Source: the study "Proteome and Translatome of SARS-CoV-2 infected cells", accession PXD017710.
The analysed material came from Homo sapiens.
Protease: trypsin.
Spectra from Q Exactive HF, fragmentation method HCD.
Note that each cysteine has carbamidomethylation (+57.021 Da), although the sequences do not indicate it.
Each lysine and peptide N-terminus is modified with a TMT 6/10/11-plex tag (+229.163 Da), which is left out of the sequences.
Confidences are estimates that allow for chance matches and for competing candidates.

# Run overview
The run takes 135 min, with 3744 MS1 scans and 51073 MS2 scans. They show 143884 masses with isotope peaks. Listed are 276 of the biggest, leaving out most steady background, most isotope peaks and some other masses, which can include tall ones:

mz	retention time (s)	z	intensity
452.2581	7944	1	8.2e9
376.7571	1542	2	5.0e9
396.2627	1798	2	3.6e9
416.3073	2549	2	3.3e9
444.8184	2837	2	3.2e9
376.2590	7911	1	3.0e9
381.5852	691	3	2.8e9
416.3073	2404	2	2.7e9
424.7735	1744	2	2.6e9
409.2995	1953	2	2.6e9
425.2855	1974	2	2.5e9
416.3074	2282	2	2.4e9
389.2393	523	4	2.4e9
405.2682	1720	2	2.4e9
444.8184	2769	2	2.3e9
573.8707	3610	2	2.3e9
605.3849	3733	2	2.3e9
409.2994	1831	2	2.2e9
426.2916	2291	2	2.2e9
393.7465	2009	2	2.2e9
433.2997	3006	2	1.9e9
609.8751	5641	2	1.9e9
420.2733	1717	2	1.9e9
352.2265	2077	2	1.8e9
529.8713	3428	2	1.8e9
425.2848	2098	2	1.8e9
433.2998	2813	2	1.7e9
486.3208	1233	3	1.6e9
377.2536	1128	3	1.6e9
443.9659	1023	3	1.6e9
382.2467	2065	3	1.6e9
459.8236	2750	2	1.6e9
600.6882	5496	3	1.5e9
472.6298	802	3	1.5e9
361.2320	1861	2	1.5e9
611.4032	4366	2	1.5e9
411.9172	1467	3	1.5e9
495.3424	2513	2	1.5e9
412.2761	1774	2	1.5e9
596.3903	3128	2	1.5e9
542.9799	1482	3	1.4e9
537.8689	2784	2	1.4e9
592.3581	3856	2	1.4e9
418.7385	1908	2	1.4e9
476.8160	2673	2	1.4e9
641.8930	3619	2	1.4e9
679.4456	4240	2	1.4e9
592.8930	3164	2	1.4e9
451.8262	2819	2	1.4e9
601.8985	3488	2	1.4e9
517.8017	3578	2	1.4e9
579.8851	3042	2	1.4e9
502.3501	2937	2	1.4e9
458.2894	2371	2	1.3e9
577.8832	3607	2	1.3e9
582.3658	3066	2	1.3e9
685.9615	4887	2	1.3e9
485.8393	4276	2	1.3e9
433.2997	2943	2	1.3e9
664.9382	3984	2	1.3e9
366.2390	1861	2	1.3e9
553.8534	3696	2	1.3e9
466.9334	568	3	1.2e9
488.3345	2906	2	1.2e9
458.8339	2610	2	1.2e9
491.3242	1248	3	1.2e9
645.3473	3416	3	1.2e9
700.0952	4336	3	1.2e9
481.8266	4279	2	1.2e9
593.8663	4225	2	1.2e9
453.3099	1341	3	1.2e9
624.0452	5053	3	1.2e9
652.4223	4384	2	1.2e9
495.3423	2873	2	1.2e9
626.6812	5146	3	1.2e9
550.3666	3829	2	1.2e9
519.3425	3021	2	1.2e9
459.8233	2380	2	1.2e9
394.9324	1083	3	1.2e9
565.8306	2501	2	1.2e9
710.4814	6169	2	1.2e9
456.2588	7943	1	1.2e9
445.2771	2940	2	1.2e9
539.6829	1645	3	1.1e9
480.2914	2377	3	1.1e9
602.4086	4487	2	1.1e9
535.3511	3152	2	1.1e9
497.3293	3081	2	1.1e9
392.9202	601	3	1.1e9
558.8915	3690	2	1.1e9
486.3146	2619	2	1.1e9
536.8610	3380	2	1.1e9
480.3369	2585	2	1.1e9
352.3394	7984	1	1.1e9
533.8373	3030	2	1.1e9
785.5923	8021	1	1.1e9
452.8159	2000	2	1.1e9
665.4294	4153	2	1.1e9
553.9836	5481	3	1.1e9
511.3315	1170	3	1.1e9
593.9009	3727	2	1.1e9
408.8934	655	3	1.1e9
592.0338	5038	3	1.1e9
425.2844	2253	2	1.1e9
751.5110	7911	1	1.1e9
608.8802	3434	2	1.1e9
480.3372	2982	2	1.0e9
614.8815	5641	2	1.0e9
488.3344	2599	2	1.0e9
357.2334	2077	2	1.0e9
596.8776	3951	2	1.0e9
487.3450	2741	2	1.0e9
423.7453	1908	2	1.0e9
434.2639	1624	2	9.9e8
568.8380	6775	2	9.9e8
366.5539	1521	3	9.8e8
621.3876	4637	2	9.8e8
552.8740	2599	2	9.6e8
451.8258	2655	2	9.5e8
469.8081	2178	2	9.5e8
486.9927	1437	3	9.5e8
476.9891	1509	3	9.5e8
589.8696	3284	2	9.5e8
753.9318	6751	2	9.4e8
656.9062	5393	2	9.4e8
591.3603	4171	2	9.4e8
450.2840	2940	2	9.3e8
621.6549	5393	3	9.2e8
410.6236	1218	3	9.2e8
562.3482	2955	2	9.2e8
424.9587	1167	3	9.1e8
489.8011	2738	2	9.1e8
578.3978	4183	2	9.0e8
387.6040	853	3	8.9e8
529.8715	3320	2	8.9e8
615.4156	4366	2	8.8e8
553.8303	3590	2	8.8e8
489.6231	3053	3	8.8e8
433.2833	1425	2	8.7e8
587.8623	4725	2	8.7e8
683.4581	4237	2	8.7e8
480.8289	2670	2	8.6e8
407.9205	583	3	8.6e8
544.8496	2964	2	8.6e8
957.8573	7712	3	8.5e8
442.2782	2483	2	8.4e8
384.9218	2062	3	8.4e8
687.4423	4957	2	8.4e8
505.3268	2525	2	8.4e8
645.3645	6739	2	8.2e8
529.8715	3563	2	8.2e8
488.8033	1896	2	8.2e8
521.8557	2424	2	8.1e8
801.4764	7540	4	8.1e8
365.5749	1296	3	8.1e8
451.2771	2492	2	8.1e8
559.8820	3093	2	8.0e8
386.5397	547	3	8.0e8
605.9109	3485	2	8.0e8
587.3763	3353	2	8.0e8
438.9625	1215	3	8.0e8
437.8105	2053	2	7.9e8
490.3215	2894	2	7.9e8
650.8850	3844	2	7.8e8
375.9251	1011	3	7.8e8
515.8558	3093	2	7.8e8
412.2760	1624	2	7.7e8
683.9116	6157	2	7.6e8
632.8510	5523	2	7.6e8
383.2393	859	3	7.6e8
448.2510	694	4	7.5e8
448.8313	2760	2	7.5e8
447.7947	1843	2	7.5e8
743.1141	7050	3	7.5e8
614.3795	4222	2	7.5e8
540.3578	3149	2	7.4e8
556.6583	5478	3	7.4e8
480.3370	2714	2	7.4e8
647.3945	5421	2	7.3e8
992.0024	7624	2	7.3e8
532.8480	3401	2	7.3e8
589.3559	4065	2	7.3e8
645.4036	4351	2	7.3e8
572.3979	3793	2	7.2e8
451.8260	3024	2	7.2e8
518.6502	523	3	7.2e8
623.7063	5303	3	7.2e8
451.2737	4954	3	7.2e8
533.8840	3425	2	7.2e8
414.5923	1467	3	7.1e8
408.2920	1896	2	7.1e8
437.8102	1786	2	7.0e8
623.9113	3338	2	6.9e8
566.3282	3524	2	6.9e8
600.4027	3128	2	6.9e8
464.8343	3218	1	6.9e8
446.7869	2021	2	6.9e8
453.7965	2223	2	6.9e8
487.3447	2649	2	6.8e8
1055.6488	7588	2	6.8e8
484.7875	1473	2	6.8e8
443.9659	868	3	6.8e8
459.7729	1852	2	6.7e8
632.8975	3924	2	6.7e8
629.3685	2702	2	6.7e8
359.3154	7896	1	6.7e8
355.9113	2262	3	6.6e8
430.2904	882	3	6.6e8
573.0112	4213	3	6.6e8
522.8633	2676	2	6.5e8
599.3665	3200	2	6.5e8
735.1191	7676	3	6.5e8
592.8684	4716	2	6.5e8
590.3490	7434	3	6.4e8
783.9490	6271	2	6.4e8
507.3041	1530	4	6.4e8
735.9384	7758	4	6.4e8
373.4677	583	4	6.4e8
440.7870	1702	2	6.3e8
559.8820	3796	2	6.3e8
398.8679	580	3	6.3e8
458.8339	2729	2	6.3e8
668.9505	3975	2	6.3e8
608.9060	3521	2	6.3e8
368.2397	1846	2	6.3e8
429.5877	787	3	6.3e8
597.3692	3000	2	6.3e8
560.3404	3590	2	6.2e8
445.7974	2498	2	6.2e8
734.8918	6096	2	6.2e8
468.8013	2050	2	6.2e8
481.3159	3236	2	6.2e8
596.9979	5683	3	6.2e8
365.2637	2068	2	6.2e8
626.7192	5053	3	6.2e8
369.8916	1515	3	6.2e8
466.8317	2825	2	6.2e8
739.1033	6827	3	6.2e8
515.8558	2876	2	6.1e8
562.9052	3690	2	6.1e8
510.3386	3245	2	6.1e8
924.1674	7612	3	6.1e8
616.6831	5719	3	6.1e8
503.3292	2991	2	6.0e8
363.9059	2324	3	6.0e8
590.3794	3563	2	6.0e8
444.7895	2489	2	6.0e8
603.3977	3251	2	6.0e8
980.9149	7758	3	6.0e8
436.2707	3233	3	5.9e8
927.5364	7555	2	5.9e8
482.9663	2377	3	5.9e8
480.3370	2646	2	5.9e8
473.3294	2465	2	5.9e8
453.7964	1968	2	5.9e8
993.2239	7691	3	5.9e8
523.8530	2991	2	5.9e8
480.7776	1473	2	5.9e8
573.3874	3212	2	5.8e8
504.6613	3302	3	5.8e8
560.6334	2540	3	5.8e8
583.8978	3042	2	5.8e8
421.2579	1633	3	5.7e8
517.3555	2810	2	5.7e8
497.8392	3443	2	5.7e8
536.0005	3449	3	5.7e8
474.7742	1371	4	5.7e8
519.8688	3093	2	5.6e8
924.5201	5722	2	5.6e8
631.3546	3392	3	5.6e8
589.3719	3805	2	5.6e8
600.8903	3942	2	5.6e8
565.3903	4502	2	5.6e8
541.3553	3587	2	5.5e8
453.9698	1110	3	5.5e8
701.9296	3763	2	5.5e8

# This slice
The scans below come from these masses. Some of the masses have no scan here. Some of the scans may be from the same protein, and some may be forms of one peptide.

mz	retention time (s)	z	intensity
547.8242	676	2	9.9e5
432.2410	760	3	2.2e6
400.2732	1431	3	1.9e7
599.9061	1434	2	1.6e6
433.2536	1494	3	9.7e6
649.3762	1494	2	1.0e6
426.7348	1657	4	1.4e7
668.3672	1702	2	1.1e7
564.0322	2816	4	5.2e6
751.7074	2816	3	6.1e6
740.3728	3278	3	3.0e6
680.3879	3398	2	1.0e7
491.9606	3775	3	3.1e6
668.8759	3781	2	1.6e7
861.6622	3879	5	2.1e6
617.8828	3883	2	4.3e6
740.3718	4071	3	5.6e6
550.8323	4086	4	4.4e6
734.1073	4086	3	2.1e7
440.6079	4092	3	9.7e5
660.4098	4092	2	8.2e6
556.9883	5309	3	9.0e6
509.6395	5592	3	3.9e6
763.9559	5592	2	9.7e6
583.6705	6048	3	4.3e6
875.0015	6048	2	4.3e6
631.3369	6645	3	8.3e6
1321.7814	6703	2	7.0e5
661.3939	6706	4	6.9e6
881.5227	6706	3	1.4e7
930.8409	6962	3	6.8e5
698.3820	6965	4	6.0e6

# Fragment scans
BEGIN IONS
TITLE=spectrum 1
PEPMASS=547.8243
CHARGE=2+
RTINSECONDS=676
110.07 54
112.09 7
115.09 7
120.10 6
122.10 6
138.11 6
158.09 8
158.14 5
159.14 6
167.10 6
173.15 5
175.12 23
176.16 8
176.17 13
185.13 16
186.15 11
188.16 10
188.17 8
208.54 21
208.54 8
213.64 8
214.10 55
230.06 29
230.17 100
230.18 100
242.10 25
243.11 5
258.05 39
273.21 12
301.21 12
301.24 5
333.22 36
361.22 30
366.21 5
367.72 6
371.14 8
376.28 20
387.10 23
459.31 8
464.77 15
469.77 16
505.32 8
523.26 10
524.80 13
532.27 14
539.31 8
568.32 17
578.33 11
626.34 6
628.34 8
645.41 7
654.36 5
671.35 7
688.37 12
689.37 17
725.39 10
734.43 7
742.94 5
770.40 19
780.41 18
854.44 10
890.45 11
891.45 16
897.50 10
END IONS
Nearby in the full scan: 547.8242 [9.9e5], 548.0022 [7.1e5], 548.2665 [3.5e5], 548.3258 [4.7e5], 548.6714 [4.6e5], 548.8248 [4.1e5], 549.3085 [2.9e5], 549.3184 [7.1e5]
Fragment annotation: none
Matches: not identified

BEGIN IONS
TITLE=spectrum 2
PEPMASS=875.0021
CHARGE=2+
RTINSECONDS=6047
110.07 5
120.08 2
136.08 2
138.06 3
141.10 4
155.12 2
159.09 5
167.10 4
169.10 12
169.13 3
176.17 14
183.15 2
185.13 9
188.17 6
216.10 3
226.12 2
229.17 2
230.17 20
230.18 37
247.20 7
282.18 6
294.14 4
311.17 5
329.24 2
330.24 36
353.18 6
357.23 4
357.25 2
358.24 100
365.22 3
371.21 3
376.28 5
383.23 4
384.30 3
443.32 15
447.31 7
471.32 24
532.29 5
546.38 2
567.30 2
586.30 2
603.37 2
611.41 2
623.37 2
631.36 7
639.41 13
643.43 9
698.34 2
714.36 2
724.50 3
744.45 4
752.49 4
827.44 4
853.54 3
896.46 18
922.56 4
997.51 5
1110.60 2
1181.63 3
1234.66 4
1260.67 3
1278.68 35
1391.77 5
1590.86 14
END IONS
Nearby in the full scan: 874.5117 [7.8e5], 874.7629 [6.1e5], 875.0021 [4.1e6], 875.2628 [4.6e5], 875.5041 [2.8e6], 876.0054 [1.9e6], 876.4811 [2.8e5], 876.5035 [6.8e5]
Fragment annotation: whole tag 230.17, a1 330.24, b1 358.24, a2 443.32, b2 471.32, y4 532.29, y5 631.36, y10 1181.63, y11-H2O 1260.67, y11 1278.68, y12 1391.77
Matches: {"QLPELNPPVLM[Oxidation]PR": "fairly confident"}

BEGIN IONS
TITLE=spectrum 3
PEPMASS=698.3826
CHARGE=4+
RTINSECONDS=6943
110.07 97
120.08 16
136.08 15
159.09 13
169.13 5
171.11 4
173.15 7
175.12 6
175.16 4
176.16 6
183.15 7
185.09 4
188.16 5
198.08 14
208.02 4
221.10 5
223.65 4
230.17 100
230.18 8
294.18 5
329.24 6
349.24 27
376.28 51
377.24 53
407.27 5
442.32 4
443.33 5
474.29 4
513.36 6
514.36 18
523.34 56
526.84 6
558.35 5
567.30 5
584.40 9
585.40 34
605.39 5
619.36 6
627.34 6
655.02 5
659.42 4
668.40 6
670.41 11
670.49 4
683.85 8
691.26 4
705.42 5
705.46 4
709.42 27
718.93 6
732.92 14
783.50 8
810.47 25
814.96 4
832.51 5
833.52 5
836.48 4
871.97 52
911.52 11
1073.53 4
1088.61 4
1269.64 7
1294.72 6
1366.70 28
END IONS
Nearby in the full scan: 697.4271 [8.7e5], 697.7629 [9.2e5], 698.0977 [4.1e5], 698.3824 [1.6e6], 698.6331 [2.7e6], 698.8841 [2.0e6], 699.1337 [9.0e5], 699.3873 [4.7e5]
Fragment annotation: imm. H 110.07, imm. F 120.08, imm. Y 136.08, imm. W 159.09, whole tag 230.17, int. PPV 294.18, a1 349.24, y1 376.28, b1 377.24, int. PPVL 407.27, b2 474.29, y2 523.34, b7^2 526.84, b14^3 627.34, b10^2 668.40, b4 670.41, int. PGEEYD 691.26, y3 709.42, b11^2 732.92, b5 783.50, y4 810.47, b13^2 871.97, y5 911.52
Matches: {"FPPVLLRPGEEYDHTTWFK": "confident"}

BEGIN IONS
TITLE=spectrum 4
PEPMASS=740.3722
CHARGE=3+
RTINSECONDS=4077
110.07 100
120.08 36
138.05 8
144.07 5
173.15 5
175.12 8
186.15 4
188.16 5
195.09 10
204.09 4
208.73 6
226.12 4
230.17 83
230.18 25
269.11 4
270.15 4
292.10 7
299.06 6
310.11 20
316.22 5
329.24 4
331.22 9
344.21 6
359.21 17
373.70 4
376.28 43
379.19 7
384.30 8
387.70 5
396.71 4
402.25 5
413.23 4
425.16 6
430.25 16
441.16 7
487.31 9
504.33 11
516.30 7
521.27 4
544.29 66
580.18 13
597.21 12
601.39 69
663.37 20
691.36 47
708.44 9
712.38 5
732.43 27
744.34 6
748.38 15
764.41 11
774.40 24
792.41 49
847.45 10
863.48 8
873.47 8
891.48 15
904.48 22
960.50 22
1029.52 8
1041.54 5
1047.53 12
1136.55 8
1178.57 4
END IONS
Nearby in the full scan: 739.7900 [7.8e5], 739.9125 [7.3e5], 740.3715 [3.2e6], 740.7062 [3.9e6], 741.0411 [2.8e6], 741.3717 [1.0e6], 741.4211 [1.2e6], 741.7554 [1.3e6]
Fragment annotation: imm. H 110.07, imm. F 120.08, int. HG 195.09, int. PQ 226.12, whole tag 230.17, int. MH 269.11, int. TVS[Dehydrated] 270.15, int. HGD 310.11, a1 331.22, b1 359.21, y1 376.28, a2 402.25, int. S[Dehydrated]SMH 425.16, b2 430.25, int. MHGD 441.16, y2-NH3 487.31, y2 504.33, a3 516.30, y7^2 521.27, b3 544.29, y3 601.39, a4 663.37, b4 691.36, y4 732.43, b12^2 744.34, a5 764.41, b5-H2O 774.40, b5 792.41, y5 847.45, a6 863.48, b6-H2O 873.47, b6 891.48, y6 904.48, b7 960.50, b8-H2O 1029.52, y7 1041.54, b8 1047.53, b9 1178.57
Matches: {"EANFTVS[Dehydrated]SMHGDMPQK": "tentative", "EANFTVSS[Dehydrated]MHGDMPQK": "doubtful"}
The doubt is over which residue is modified.

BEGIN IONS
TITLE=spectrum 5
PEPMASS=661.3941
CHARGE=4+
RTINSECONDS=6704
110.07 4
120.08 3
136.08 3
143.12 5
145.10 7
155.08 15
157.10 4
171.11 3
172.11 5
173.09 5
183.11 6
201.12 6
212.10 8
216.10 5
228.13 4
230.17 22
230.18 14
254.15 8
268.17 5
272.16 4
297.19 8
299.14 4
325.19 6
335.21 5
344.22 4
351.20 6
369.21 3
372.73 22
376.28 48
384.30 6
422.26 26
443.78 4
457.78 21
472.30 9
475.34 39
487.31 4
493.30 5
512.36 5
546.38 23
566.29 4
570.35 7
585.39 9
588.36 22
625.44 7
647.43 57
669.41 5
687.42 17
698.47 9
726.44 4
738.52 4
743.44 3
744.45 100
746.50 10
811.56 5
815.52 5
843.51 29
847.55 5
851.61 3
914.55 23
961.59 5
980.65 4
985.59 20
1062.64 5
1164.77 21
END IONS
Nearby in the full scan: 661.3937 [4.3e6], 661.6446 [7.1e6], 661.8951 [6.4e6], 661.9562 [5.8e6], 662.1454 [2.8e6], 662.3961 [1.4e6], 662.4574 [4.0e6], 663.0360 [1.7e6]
Fragment annotation: int. VA-CO 143.12, int. TA-CO 145.10, int. GP 155.08, int. VG 157.10, int. VA 171.11, int. TA 173.09, int. TV-H2O 183.11, int. TV 201.12, int. GPG 212.10, int. TN 216.10, int. GVA 228.13, whole tag 230.17, int. AVT-H2O 254.15, int. PGL 268.17, int. AVT 272.16, int. GPGL 325.19, int. PGLT 369.21, y1 376.28, y2 475.34, b3 487.31, y3 546.38, b4-H2O 570.35, b4 588.36, y4 647.43, b5-H2O 669.41, b5 687.42, b6-H2O 726.44, b6 744.45, y5 746.50, a7 815.52, b7 843.51, y6 847.55, b8 914.55, y7 961.59, b9 985.59, y8 1062.64
Matches: {"LSGTVGVAAVTAGPGLTNTVTAVK": "confident"}

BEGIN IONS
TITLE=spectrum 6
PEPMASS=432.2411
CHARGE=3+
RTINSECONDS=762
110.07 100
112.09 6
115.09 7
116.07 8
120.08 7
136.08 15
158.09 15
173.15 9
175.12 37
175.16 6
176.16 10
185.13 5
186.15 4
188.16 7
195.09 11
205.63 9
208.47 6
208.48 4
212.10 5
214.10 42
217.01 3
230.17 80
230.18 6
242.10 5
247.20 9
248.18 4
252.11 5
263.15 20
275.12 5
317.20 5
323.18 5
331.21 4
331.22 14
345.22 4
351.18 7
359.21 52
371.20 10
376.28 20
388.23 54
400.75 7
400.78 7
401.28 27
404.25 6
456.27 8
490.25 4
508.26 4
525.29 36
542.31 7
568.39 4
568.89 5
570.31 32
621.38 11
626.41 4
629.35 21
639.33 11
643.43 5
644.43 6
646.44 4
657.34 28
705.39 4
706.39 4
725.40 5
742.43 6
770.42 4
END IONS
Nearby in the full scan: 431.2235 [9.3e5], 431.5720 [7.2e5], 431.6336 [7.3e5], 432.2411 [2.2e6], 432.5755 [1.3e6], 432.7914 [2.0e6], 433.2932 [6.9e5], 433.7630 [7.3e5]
Fragment annotation: imm. H 110.07, imm. R-NH3 112.09, y1-NH3 158.09, y1 175.12, int. HG 195.09, int. PN 212.10, whole tag 230.17, int. HGG 252.11, y5^2 263.15, y3 331.21, a1 331.22, int. HGGV 351.18, b1 359.21, y4-NH3 371.20, y4 388.23, b2 456.27, y5-NH3 508.26, y5 525.29, a3 542.31, b3 570.31, a4 629.35, b4-H2O 639.33, b4 657.34, y7 725.40, a5 742.43, b5 770.42
Matches: {"EPNSLHGGVR": "confident"}

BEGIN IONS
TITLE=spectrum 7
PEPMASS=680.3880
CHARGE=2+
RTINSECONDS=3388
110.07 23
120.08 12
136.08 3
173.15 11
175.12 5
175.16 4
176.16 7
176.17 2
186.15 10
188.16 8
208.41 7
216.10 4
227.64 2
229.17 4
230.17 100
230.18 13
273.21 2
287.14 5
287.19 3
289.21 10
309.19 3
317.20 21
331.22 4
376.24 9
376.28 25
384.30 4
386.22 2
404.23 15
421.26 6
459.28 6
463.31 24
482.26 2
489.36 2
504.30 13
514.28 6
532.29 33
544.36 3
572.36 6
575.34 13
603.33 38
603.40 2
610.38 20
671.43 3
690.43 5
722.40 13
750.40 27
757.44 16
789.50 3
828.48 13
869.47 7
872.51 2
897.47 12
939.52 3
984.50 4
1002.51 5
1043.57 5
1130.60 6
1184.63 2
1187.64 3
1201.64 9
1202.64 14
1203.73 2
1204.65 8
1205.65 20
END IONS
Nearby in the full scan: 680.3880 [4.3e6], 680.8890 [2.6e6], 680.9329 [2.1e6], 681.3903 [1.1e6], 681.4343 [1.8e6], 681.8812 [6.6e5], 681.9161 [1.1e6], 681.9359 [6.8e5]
Fragment annotation: imm. F 120.08, int. SQ 216.10, whole tag 230.17, int. SQA 287.14, a1 289.21, b1 317.20, a2 376.24, y1 376.28, b2-H2O 386.22, b2 404.23, y2 463.31, a3 504.30, b3-H2O 514.28, b3 532.29, a4 575.34, b4 603.33, y3 610.38, a5 722.40, b5 750.40, y4 757.44, y5 828.48, a6 869.47, b6 897.47, y6-NH3 939.52, b7 984.50, y7 1043.57
Matches: {"SSQAFFSK": "confident"}
Likely co-fragmented peptide: TQLVSNLK, 2+, precursor 680.93. Ions: b2 459.28, y2 489.36, b3 572.36, y3 603.40, b4 671.43, y4 690.43, y5 789.50, b6 872.51

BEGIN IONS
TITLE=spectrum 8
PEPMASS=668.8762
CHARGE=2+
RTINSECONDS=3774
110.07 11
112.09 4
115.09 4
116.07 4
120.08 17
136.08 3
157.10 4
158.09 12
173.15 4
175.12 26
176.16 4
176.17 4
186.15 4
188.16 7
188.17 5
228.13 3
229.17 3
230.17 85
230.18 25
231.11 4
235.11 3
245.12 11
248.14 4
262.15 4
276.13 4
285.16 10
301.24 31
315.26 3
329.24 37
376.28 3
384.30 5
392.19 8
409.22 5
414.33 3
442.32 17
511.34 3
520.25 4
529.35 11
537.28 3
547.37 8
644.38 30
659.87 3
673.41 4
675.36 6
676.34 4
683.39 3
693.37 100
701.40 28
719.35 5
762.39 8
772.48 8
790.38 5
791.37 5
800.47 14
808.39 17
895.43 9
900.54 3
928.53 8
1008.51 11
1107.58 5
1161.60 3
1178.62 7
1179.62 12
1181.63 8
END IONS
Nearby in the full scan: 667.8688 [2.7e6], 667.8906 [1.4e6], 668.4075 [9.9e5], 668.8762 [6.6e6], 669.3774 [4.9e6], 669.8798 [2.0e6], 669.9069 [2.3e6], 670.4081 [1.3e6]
Fragment annotation: imm. R-NH3 112.09, imm. F 120.08, int. GV 157.10, y1-NH3 158.09, y1 175.12, int. VQ 228.13, whole tag 230.17, int. FS 235.11, y2-NH3 245.12, int. QF-CO 248.14, y2 262.15, int. QF 276.13, int. GVQ 285.16, a1 301.24, b1 329.24, y3-NH3 392.19, y3 409.22, a2 414.33, b2 442.32, b3-H2O 511.34, y4-NH3 520.25, b3 529.35, y4 537.28, b4 644.38, precursor-H2O^2 659.87, a5 673.41, y6-H2O 675.36, y6-NH3 676.34, b5-H2O 683.39, y6 693.37, b5 701.40, a6 772.48, y7-H2O 790.38, y7-NH3 791.37, b6 800.47, y7 808.39, y8 895.43, a7 900.54, b7 928.53, y9 1008.51
Matches: {"VLSN[Deamidated]GVQFSR": "confident"}

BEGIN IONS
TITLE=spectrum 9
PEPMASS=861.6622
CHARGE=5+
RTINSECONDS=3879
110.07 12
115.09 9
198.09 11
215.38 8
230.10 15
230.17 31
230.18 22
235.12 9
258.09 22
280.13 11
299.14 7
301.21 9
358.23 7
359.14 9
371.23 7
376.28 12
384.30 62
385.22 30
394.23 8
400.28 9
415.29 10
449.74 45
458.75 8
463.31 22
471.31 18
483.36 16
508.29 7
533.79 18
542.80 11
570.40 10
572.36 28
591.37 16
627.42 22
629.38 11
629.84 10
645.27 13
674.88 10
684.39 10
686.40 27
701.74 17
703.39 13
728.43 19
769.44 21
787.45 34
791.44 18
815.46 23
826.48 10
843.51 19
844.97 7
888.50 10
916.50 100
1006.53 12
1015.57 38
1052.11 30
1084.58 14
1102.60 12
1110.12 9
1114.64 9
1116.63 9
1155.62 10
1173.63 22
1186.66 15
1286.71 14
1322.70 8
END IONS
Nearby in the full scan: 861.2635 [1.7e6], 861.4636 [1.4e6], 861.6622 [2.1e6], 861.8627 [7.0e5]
Fragment annotation: imm. H 110.07, int. PC-CO 230.10, whole tag 230.17, int. PH 235.12, int. PC 258.09, b2 358.23, int. PCT 359.14, int. VSAL 371.23, y1 376.28, int. GK 415.29, y2 463.31, b3 471.31, y7^2 508.29, b4 572.36, y3 591.37, b5 629.38, int. PCTTNA 645.27, y10^2 674.88, int. PGN[Deamidated]GK 684.39, b6 686.40, y16^3 701.74, y4 728.43, b7-H2O 769.44, b7 787.45, y19^3 791.44, y5 815.46, y14^2 844.97, a8 888.50, b8 916.50, b9 1015.57, y16^2 1052.11, b10-H2O 1084.58, b10 1102.60, y8 1114.64, b11-H2O 1155.62, b11 1173.63, y19^2 1186.66, b12 1286.71
Matches: {"GALTGGTEVSALPCTTNAPGN[Deamidated]GKPVGSPHVVTSHQSK picked at isotope +2": "fairly confident"}

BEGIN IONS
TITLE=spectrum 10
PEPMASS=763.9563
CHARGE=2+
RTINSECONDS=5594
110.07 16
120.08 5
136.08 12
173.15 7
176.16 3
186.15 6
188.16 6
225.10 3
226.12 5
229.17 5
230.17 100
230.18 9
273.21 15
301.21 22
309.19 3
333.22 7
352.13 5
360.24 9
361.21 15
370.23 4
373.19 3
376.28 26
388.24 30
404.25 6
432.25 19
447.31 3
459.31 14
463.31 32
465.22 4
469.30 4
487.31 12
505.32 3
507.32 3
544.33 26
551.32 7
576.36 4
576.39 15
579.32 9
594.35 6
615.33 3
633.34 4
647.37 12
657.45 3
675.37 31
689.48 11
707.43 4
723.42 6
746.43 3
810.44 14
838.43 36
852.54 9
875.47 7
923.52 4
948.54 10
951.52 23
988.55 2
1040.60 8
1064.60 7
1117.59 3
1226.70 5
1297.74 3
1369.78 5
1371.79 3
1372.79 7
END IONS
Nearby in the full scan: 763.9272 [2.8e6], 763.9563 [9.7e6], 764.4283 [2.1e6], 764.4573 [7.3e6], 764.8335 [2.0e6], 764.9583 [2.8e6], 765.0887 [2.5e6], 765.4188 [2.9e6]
Fragment annotation: imm. Y 136.08, whole tag 230.17, a1 273.21, b1 301.21, int. GMY 352.13, a2 360.24, b2-H2O 370.23, y1 376.28, b2 388.24, a3 459.31, y2 463.31, int. GMYL 465.22, b3-H2O 469.30, b3 487.31, b4 544.33, y3 576.39, a5 647.37, b5 675.37, y4 689.48, a6 810.44, b6 838.43, y5 852.54, a7 923.52, b7 951.52, y7 1040.60, b8 1064.60, y9 1226.70
Matches: {"ASVGMYLISK": "confident"}

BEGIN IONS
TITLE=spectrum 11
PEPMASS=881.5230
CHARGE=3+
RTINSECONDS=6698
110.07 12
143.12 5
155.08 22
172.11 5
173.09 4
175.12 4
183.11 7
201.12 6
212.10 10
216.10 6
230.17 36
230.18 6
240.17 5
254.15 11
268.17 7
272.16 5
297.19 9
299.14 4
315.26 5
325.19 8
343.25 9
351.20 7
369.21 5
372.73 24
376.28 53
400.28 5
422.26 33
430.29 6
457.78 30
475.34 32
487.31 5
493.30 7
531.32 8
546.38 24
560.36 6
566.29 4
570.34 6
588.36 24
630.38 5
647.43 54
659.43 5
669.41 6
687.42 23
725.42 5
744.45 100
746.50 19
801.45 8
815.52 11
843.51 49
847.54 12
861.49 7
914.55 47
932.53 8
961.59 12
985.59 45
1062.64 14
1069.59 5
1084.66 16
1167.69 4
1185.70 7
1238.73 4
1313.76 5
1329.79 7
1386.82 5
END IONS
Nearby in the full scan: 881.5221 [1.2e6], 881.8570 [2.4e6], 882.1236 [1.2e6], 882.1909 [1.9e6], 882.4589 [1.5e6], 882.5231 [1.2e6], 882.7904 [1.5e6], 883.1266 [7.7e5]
The same neutral mass as scan 5, at another charge and at about the same time. Shared peaks include that scan's y1, y2, y3, y4, y5, y6, y7 and y8.
Fragment annotation: int. GP 155.08, int. TA 173.09, int. TV-H2O 183.11, int. TV 201.12, int. GPG 212.10, int. TN 216.10, whole tag 230.17, int. AVT-H2O 254.15, int. PGL 268.17, int. AVT 272.16, a1 315.26, int. GPGL 325.19, b1 343.25, int. PGLT 369.21, y1 376.28, b2 430.29, y2 475.34, b3 487.31, y3 546.38, a4 560.36, b4-H2O 570.34, b4 588.36, y4 647.43, a5 659.43, b5-H2O 669.41, b5 687.42, b6 744.45, y5 746.50, a7 815.52, b7 843.51, y6 847.54, b8 914.55, y7 961.59, b9 985.59, y8 1062.64, b10 1084.66, b11-H2O 1167.69, b11 1185.70, b12-H2O 1238.73, b13 1313.76, y11 1329.79, y12 1386.82
Matches: {"LSGTVGVAAVTAGPGLTNTVTAVK": "confident"}

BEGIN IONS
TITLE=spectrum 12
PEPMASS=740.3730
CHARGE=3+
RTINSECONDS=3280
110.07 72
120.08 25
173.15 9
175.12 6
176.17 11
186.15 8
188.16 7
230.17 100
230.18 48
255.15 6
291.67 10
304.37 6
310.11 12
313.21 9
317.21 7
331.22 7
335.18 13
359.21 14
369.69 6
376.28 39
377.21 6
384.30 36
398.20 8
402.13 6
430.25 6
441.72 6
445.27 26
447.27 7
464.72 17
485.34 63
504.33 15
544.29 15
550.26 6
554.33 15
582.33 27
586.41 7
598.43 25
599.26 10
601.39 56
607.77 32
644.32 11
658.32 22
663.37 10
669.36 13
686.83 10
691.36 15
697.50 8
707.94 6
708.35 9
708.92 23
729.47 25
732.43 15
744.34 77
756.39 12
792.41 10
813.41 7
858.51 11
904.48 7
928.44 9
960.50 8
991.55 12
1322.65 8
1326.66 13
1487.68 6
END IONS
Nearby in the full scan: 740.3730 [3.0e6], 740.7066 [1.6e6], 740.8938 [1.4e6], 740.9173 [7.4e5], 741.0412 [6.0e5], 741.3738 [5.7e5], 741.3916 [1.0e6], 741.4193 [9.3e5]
Fragment annotation: imm. H 110.07, imm. F 120.08, whole tag 230.17, int. HGD 310.11, a1 331.22, b1 359.21, y1 376.28, b2 430.25, y2 504.33, b3 544.29, y3 601.39, b10^2 658.32, a4 663.37, b11^2 686.83, b4 691.36, y4 732.43, b12^2 744.34, b5 792.41, y6 904.48, b7 960.50, b12 1487.68
Matches: {"EANFTVS[Dehydrated]SMHGDMPQK": "tentative", "EANFTVSS[Dehydrated]MHGDMPQK": "doubtful", "EANFT[Dehydrated]VSSMHGDMPQK": "doubtful"}
The doubt is over which residue is modified.

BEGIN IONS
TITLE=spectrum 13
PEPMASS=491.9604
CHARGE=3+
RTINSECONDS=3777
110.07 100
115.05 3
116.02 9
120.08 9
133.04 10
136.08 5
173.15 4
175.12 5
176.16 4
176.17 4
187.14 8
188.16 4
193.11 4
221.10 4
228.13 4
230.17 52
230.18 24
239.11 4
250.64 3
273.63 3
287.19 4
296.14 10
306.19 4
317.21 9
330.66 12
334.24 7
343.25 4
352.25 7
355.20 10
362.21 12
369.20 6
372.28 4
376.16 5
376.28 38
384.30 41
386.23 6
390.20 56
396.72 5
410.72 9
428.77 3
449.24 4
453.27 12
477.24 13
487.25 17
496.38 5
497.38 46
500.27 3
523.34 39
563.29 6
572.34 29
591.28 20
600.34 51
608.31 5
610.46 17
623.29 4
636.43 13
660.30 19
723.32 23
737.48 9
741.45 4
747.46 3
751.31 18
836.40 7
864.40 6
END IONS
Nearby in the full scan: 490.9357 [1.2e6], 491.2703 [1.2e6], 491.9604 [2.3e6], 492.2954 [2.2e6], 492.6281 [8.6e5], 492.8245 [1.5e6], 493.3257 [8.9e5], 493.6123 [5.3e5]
Fragment annotation: imm. H 110.07, imm. F 120.08, imm. C(cam) 133.04, int. HT-H2O 221.10, whole tag 230.17, int. HT 239.11, a1 362.21, b4^2 369.20, y1 376.28, b1 390.20, b5-H2O^2 410.72, y5-H2O^2 428.77, b2 487.25, y2 523.34, a3 572.34, b3 600.34, y3 636.43, y4 737.48
Matches: {"CPLHTIFK": "confident"}

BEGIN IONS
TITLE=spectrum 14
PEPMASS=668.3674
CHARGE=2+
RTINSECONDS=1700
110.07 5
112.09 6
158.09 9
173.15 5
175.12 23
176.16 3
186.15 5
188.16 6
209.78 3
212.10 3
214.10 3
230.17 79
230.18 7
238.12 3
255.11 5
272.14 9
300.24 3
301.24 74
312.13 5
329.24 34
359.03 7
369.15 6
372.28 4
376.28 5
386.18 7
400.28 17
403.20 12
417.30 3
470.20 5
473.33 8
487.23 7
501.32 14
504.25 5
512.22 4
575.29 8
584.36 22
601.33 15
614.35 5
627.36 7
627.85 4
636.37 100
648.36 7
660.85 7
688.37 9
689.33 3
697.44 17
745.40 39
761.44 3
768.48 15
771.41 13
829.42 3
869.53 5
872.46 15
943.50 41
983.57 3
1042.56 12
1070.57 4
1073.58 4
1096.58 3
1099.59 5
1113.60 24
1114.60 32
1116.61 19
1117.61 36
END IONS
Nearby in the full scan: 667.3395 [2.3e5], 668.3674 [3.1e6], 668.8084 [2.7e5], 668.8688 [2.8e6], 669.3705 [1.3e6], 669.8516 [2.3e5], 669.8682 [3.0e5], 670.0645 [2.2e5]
Fragment annotation: imm. R-NH3 112.09, y1-NH3 158.09, y1 175.12, whole tag 230.17, y2-NH3 272.14, a1 301.24, b1 329.24, a2 372.28, y4-NH3 386.18, b2 400.28, y4 403.20, a3 473.33, y5-NH3 487.23, b3 501.32, y5 504.25, y6 575.29, b4-CH4SO 584.36, precursor-CH4SO^2 636.37, b4 648.36, y7 688.37, b5-CH4SO 697.44, b5 761.44, b6-CH4SO 768.48, y8-CH4SO 771.41, b7-CH4SO 869.53, y9-CH4SO 872.46, y10-CH4SO 943.50, b9-CH4SO 983.57
Matches: {"VATM[Oxidation]LATGGNR": "confident"}

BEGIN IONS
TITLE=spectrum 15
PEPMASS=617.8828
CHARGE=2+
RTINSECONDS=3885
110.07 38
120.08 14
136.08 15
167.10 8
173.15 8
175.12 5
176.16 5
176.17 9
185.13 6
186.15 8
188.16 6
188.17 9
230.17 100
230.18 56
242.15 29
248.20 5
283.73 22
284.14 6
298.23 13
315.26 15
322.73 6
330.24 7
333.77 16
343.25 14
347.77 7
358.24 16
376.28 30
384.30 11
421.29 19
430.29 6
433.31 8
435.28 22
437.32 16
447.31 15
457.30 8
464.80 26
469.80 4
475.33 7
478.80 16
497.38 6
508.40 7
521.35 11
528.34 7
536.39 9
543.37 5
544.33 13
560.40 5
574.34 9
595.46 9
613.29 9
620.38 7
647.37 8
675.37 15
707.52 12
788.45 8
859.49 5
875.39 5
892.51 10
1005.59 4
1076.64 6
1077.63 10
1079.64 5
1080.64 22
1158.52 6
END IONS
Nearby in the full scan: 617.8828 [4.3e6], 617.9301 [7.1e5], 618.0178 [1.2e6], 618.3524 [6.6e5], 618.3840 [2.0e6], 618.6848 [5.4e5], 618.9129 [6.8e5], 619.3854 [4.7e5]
Fragment annotation: whole tag 230.17, a1 315.26, b1 343.25, y1 376.28, b2 430.29, y2 447.31, y3-NH3 543.37, b3 544.33, y3 560.40, a4 647.37, b4 675.37, b5 788.45, b6 859.49, y6 892.51
Matches: {"ISNMIAK": "confident"}

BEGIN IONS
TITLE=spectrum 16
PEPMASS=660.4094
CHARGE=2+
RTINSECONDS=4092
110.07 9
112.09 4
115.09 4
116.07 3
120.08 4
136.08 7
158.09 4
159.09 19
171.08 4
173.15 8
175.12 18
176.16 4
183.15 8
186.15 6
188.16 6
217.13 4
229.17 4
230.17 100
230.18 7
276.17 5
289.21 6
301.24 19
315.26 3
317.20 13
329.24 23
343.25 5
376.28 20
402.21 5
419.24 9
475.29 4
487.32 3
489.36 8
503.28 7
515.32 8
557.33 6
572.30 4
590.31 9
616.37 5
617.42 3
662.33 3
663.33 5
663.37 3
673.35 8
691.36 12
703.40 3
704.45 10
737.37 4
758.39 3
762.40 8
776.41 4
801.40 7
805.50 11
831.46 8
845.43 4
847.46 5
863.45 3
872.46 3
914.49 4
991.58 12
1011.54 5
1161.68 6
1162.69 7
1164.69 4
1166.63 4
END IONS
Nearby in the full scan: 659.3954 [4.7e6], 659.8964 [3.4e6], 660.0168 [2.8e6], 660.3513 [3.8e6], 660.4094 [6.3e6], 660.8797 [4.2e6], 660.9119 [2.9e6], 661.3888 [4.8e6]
Fragment annotation: imm. W 159.09, whole tag 230.17, a1 301.24, b1 329.24, y1 376.28, a2 487.32, y2 489.36, b2 515.32, b3 616.37, y3 617.42, b4 703.40, y4 704.45, y5 805.50, b5 831.46, y6 991.58
Matches: {"VWTSQLK": "confident"}

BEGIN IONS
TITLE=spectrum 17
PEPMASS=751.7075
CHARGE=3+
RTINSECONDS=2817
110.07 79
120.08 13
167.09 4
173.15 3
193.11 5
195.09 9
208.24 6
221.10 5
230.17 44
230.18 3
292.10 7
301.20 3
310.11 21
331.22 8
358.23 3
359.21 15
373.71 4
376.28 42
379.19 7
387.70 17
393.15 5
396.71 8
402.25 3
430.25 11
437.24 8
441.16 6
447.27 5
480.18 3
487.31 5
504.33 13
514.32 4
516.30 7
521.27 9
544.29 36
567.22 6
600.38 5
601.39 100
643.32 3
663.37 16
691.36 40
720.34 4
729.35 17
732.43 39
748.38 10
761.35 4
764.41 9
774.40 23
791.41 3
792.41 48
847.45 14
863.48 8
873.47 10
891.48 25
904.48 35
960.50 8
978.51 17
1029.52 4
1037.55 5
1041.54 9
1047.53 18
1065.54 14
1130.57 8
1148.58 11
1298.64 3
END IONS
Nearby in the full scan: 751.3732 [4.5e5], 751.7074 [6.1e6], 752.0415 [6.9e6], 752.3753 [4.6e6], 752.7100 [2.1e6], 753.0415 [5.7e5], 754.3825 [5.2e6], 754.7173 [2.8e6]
Fragment annotation: imm. H 110.07, imm. F 120.08, int. HG-CO 167.09, int. HG 195.09, whole tag 230.17, y3^2 301.20, int. HGD 310.11, a1 331.22, b1 359.21, y1 376.28, a2 402.25, b2 430.25, int. HGDM 441.16, y2-NH3 487.31, y2 504.33, a3 516.30, y7^2 521.27, b3 544.29, y3 601.39, a4 663.37, b4 691.36, y4 732.43, b12^2 761.35, a5 764.41, b5-H2O 774.40, b5 792.41, y5 847.45, a6 863.48, b6-H2O 873.47, b6 891.48, y6 904.48, b7-H2O 960.50, b7 978.51, a8 1037.55, y7 1041.54, b8-H2O 1047.53, b8 1065.54, b9-CH4SO 1148.58, y10-CH4SO 1298.64
Matches: {"EANFTVSSM[Oxidation]HGDMPQK": "confident"}

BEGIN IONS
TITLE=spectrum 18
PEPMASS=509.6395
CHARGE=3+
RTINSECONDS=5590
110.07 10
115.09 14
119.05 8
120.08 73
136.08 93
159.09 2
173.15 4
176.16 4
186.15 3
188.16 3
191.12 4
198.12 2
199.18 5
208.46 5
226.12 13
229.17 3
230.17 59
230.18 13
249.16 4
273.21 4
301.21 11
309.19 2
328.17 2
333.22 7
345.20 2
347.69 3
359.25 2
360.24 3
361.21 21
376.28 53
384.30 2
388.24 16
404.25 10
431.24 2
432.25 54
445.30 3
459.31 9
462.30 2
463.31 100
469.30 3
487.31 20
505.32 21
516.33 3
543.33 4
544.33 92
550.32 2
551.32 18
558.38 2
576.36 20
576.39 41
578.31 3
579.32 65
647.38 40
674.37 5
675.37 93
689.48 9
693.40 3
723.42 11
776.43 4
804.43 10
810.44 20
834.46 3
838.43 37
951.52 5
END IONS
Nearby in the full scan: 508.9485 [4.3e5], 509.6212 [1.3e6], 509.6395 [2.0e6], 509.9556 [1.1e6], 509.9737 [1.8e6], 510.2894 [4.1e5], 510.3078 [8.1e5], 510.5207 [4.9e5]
The same neutral mass as scan 10, in a different charge state and at about the same time. The peaks in common include that scan's b4, b5, b6, b7, y1, y2, y3 and y4.
Fragment annotation: imm. Y 136.08, whole tag 230.17, a1 273.21, b1 301.21, y1-NH3 359.25, a2 360.24, y1 376.28, b2 388.24, y2-H2O 445.30, a3 459.31, y2 463.31, b3-H2O 469.30, b3 487.31, a4 516.33, b4 544.33, y3-H2O 558.38, y3 576.39, a5 647.38, b5 675.37, y4 689.48, a6 810.44, b6 838.43, b7 951.52
Matches: {"ASVGMYLISK": "confident"}

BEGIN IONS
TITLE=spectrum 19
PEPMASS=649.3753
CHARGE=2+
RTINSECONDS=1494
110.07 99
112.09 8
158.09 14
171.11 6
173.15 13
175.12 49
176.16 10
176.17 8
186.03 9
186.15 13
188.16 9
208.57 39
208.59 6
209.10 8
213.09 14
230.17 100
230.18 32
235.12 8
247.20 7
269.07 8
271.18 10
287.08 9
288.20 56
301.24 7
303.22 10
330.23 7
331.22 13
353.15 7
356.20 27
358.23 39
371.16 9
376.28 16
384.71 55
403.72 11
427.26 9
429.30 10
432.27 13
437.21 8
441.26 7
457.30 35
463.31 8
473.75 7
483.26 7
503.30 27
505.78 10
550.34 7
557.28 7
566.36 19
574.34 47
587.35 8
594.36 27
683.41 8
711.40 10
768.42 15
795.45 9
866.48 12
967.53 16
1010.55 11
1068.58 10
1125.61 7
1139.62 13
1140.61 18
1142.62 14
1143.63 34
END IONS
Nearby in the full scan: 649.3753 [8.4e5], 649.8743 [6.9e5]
Fragment annotation: imm. H 110.07, imm. R-NH3 112.09, y1-NH3 158.09, int. GL 171.11, y1 175.12, int. AH 209.10, whole tag 230.17, y2-NH3 271.18, y2 288.20, a1 303.22, b1 331.22, b5^2 356.20, b6^2 384.71, b2 432.27, int. HGLE 437.21, b7^2 441.26, b3 503.30, b8^2 505.78, b4 574.34, y5 587.35, a5 683.41, b5 711.40, b6 768.42, y7 795.45, y8 866.48, y9 967.53, b8 1010.55
Matches: {"TTAAHGLELR": "confident"}

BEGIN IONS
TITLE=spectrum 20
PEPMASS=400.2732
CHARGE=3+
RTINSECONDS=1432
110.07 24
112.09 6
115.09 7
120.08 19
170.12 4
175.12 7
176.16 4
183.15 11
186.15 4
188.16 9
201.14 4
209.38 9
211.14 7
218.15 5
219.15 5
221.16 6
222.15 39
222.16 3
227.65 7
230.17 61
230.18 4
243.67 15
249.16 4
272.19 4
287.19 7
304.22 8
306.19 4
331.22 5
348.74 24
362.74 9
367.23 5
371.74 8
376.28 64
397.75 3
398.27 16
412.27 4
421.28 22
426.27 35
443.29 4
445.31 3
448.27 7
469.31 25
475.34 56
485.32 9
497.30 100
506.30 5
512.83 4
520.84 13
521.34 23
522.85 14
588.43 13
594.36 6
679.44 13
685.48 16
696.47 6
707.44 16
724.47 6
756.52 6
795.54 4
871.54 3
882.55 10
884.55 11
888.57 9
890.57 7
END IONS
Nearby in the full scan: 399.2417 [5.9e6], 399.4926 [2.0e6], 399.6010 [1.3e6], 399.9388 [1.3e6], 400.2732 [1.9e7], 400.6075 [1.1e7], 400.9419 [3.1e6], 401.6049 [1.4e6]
Fragment annotation: imm. R-NH3 112.09, int. PL-CO 183.15, int. PL 211.14, b2^2 222.15, whole tag 230.17, b3-NH3^2 249.16, b1 287.19, b4^2 306.19, b5^2 362.74, y1 376.28, b6^2 412.27, b2-NH3 426.27, b2 443.29, y2 475.34, b3-NH3 497.30, y3 588.43, b4-NH3 594.36, y4 685.48, a5 696.47, b5-NH3 707.44, b5 724.47, y5 756.52
Matches: {"GRAPLVK": "confident"}

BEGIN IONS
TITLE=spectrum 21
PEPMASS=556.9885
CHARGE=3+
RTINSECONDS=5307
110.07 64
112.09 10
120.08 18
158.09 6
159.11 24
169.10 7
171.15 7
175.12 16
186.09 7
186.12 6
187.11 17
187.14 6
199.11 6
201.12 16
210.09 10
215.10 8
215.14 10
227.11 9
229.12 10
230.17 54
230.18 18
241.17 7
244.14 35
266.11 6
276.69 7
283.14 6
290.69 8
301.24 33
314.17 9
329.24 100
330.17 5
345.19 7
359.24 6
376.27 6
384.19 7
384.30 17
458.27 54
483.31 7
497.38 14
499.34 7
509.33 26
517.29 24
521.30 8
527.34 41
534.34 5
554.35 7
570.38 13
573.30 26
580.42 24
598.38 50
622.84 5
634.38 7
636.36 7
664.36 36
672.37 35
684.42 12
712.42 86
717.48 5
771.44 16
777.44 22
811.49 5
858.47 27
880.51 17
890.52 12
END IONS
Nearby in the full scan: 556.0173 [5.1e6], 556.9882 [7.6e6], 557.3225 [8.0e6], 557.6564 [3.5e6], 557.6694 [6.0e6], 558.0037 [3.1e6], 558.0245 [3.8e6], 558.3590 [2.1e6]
Fragment annotation: none
Matches: unidentified

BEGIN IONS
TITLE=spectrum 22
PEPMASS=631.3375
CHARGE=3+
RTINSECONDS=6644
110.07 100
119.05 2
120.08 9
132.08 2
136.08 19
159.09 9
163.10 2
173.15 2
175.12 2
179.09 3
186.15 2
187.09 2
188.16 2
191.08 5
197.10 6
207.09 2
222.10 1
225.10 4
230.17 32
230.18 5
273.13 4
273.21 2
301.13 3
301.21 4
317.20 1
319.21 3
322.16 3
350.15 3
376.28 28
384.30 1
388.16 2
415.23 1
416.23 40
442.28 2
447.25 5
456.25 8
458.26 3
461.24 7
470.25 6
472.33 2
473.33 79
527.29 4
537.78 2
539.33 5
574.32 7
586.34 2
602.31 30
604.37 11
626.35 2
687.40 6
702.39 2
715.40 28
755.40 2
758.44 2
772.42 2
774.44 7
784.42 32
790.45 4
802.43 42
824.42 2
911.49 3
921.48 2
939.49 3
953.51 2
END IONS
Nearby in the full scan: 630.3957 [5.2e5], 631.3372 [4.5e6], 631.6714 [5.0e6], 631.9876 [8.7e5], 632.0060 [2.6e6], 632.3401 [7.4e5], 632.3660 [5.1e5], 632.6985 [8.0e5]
Fragment annotation: imm. H 110.07, imm. Y 136.08, imm. W 159.09, int. SH-CO 197.10, int. SH-H2O 207.09, int. SH 225.10, whole tag 230.17, int. HY-CO 273.13, a1 273.21, int. HY 301.13, b1 301.21, int. YW-CO 322.16, int. YW 350.15, y1 376.28, int. SHY 388.16, b2 416.23, b6-H2O^2 461.24, b6^2 470.25, y2 473.33, a3 574.32, b3 602.31, y3 604.37, a4 687.40, b4 715.40, a5 774.44, b5-H2O 784.42, y4 790.45, b5 802.43, a6 911.49, b6-H2O 921.48, b6 939.49, y5 953.51
Matches: {"ADWLSHYWMPK": "confident"}

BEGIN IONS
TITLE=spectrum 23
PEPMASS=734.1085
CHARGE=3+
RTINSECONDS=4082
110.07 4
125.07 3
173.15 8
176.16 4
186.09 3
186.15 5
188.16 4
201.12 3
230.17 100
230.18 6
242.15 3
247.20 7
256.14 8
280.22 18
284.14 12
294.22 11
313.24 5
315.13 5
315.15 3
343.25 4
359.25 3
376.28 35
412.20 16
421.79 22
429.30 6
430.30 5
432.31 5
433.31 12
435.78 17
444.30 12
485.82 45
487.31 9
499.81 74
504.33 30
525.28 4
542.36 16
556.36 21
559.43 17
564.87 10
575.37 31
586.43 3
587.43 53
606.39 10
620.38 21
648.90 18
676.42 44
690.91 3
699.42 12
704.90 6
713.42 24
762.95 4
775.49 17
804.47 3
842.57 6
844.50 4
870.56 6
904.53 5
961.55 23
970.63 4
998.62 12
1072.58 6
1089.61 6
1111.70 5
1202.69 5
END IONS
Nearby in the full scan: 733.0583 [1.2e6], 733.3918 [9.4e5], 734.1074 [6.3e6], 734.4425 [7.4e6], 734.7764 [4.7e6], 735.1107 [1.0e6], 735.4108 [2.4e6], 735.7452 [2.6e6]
Fragment annotation: int. QG 186.09, int. VT 201.12, whole tag 230.17, int. QL 242.15, int. PW-CO 256.14, int. PW 284.14, b1^2 294.22, int. QGE 315.13, int. WQ 315.15, y1-NH3 359.25, y1 376.28, int. PWQ 412.20, b3^2 435.78, y2-NH3 487.31, b4^2 499.81, y2 504.33, int. PWQL 525.28, b5^2 556.36, a1 559.43, y3 575.37, b1 587.43, b6^2 620.38, b7^2 648.90, y4 676.42, b8-NH3^2 704.90, b8^2 713.42, b9^2 762.95, y5 775.49, b10-H2O^2 804.47, a3 842.57, b3 870.56, y6 904.53, y7 961.55, a4 970.63, b4 998.62, y8-NH3 1072.58, y8 1089.61, b5 1111.70, y9 1202.69
Matches: {"KPWQLQGEVTAQK": "confident"}

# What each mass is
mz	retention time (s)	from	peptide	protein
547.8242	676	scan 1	unknown	-
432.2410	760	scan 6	EPNSLHGGVR	GALM
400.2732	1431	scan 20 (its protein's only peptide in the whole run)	GRAPLVK	MAP7 (rests on one peptide)
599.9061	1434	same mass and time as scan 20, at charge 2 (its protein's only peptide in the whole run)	GRAPLVK	MAP7 (rests on one peptide)
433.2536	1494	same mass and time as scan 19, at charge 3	TTAAHGLELR	ASNS
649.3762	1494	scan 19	TTAAHGLELR	ASNS
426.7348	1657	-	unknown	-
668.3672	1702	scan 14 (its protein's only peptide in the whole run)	VATM[Oxidation]LATGGNR	GHITM (rests on one peptide)
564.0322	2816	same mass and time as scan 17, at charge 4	EANFTVSSM[Oxidation]HGDMPQK	EIF4A3
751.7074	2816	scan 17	EANFTVSSM[Oxidation]HGDMPQK	EIF4A3
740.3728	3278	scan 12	EANFTVS[Dehydrated]SMHGDMPQK (site uncertain)	EIF4A3
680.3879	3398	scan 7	SSQAFFSK	MPHOSPH10
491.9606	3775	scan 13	CPLHTIFK	PFKFB2
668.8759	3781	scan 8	VLSN[Deamidated]GVQFSR	GALM
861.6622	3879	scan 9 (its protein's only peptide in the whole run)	GALTGGTEVSALPCTTNAPGN[Deamidated]GKPVGSPHVVTSHQSK picked at isotope +2	MAP7 (rests on one peptide)
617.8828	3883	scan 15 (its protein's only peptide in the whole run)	ISNMIAK	HUS1 (rests on one peptide)
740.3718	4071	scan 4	EANFTVS[Dehydrated]SMHGDMPQK (site uncertain)	EIF4A3
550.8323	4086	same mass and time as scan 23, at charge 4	KPWQLQGEVTAQK	MPHOSPH10
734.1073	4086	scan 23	KPWQLQGEVTAQK	MPHOSPH10
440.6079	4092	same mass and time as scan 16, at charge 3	VWTSQLK	PFKFB2 (or a close relative)
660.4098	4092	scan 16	VWTSQLK	PFKFB2 (or a close relative)
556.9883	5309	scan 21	unknown	-
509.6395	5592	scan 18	ASVGMYLISK	ASNS
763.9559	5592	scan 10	ASVGMYLISK	ASNS
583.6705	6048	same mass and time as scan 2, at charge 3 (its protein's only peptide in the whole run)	QLPELNPPVLM[Oxidation]PR	GPATCH3 (rests on one peptide)
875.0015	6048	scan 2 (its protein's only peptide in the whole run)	QLPELNPPVLM[Oxidation]PR	GPATCH3 (rests on one peptide)
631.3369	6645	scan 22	ADWLSHYWMPK	ASNS
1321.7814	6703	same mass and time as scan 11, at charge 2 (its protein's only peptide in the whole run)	LSGTVGVAAVTAGPGLTNTVTAVK	ILVBL (rests on one peptide)
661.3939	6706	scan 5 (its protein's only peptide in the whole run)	LSGTVGVAAVTAGPGLTNTVTAVK	ILVBL (rests on one peptide)
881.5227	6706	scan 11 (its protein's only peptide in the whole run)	LSGTVGVAAVTAGPGLTNTVTAVK	ILVBL (rests on one peptide)
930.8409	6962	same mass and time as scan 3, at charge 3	FPPVLLRPGEEYDHTTWFK	GALM
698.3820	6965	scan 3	FPPVLLRPGEEYDHTTWFK	GALM

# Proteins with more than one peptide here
- Scans 3, 6 and 8: 3 peptides of Galactose mutarotase (GALM, Q96C23). These scans cover residues 102-111, 122-131 and 320-338 of its 342 residues.
- Scans 7 and 23: 2 peptides of U3 small nucleolar ribonucleoprotein protein MPP10 (MPHOSPH10, O00566). These scans cover residues 382-394 and 642-649 of its 681 residues.
- Scans 9 and 20: 2 peptides of Ensconsin (MAP7, Q14244). These scans cover residues 400-406 and 631-667 of its 749 residues.
- Scans 10, 18, 19 and 22: 3 peptides of Asparagine synthetase [glutamine-hydrolyzing] (ASNS, P08243). These scans cover residues 341-350, 408-417 and 530-540 of its 561 residues.
- Scans 13 and 16: 2 peptides of 6-phosphofructo-2-kinase/fructose-2,6-bisphosphatase 2 (PFKFB2, O60825). These scans cover residues 299-305 and 415-422 of its 505 residues. 1 of the peptides could also come from a close relative.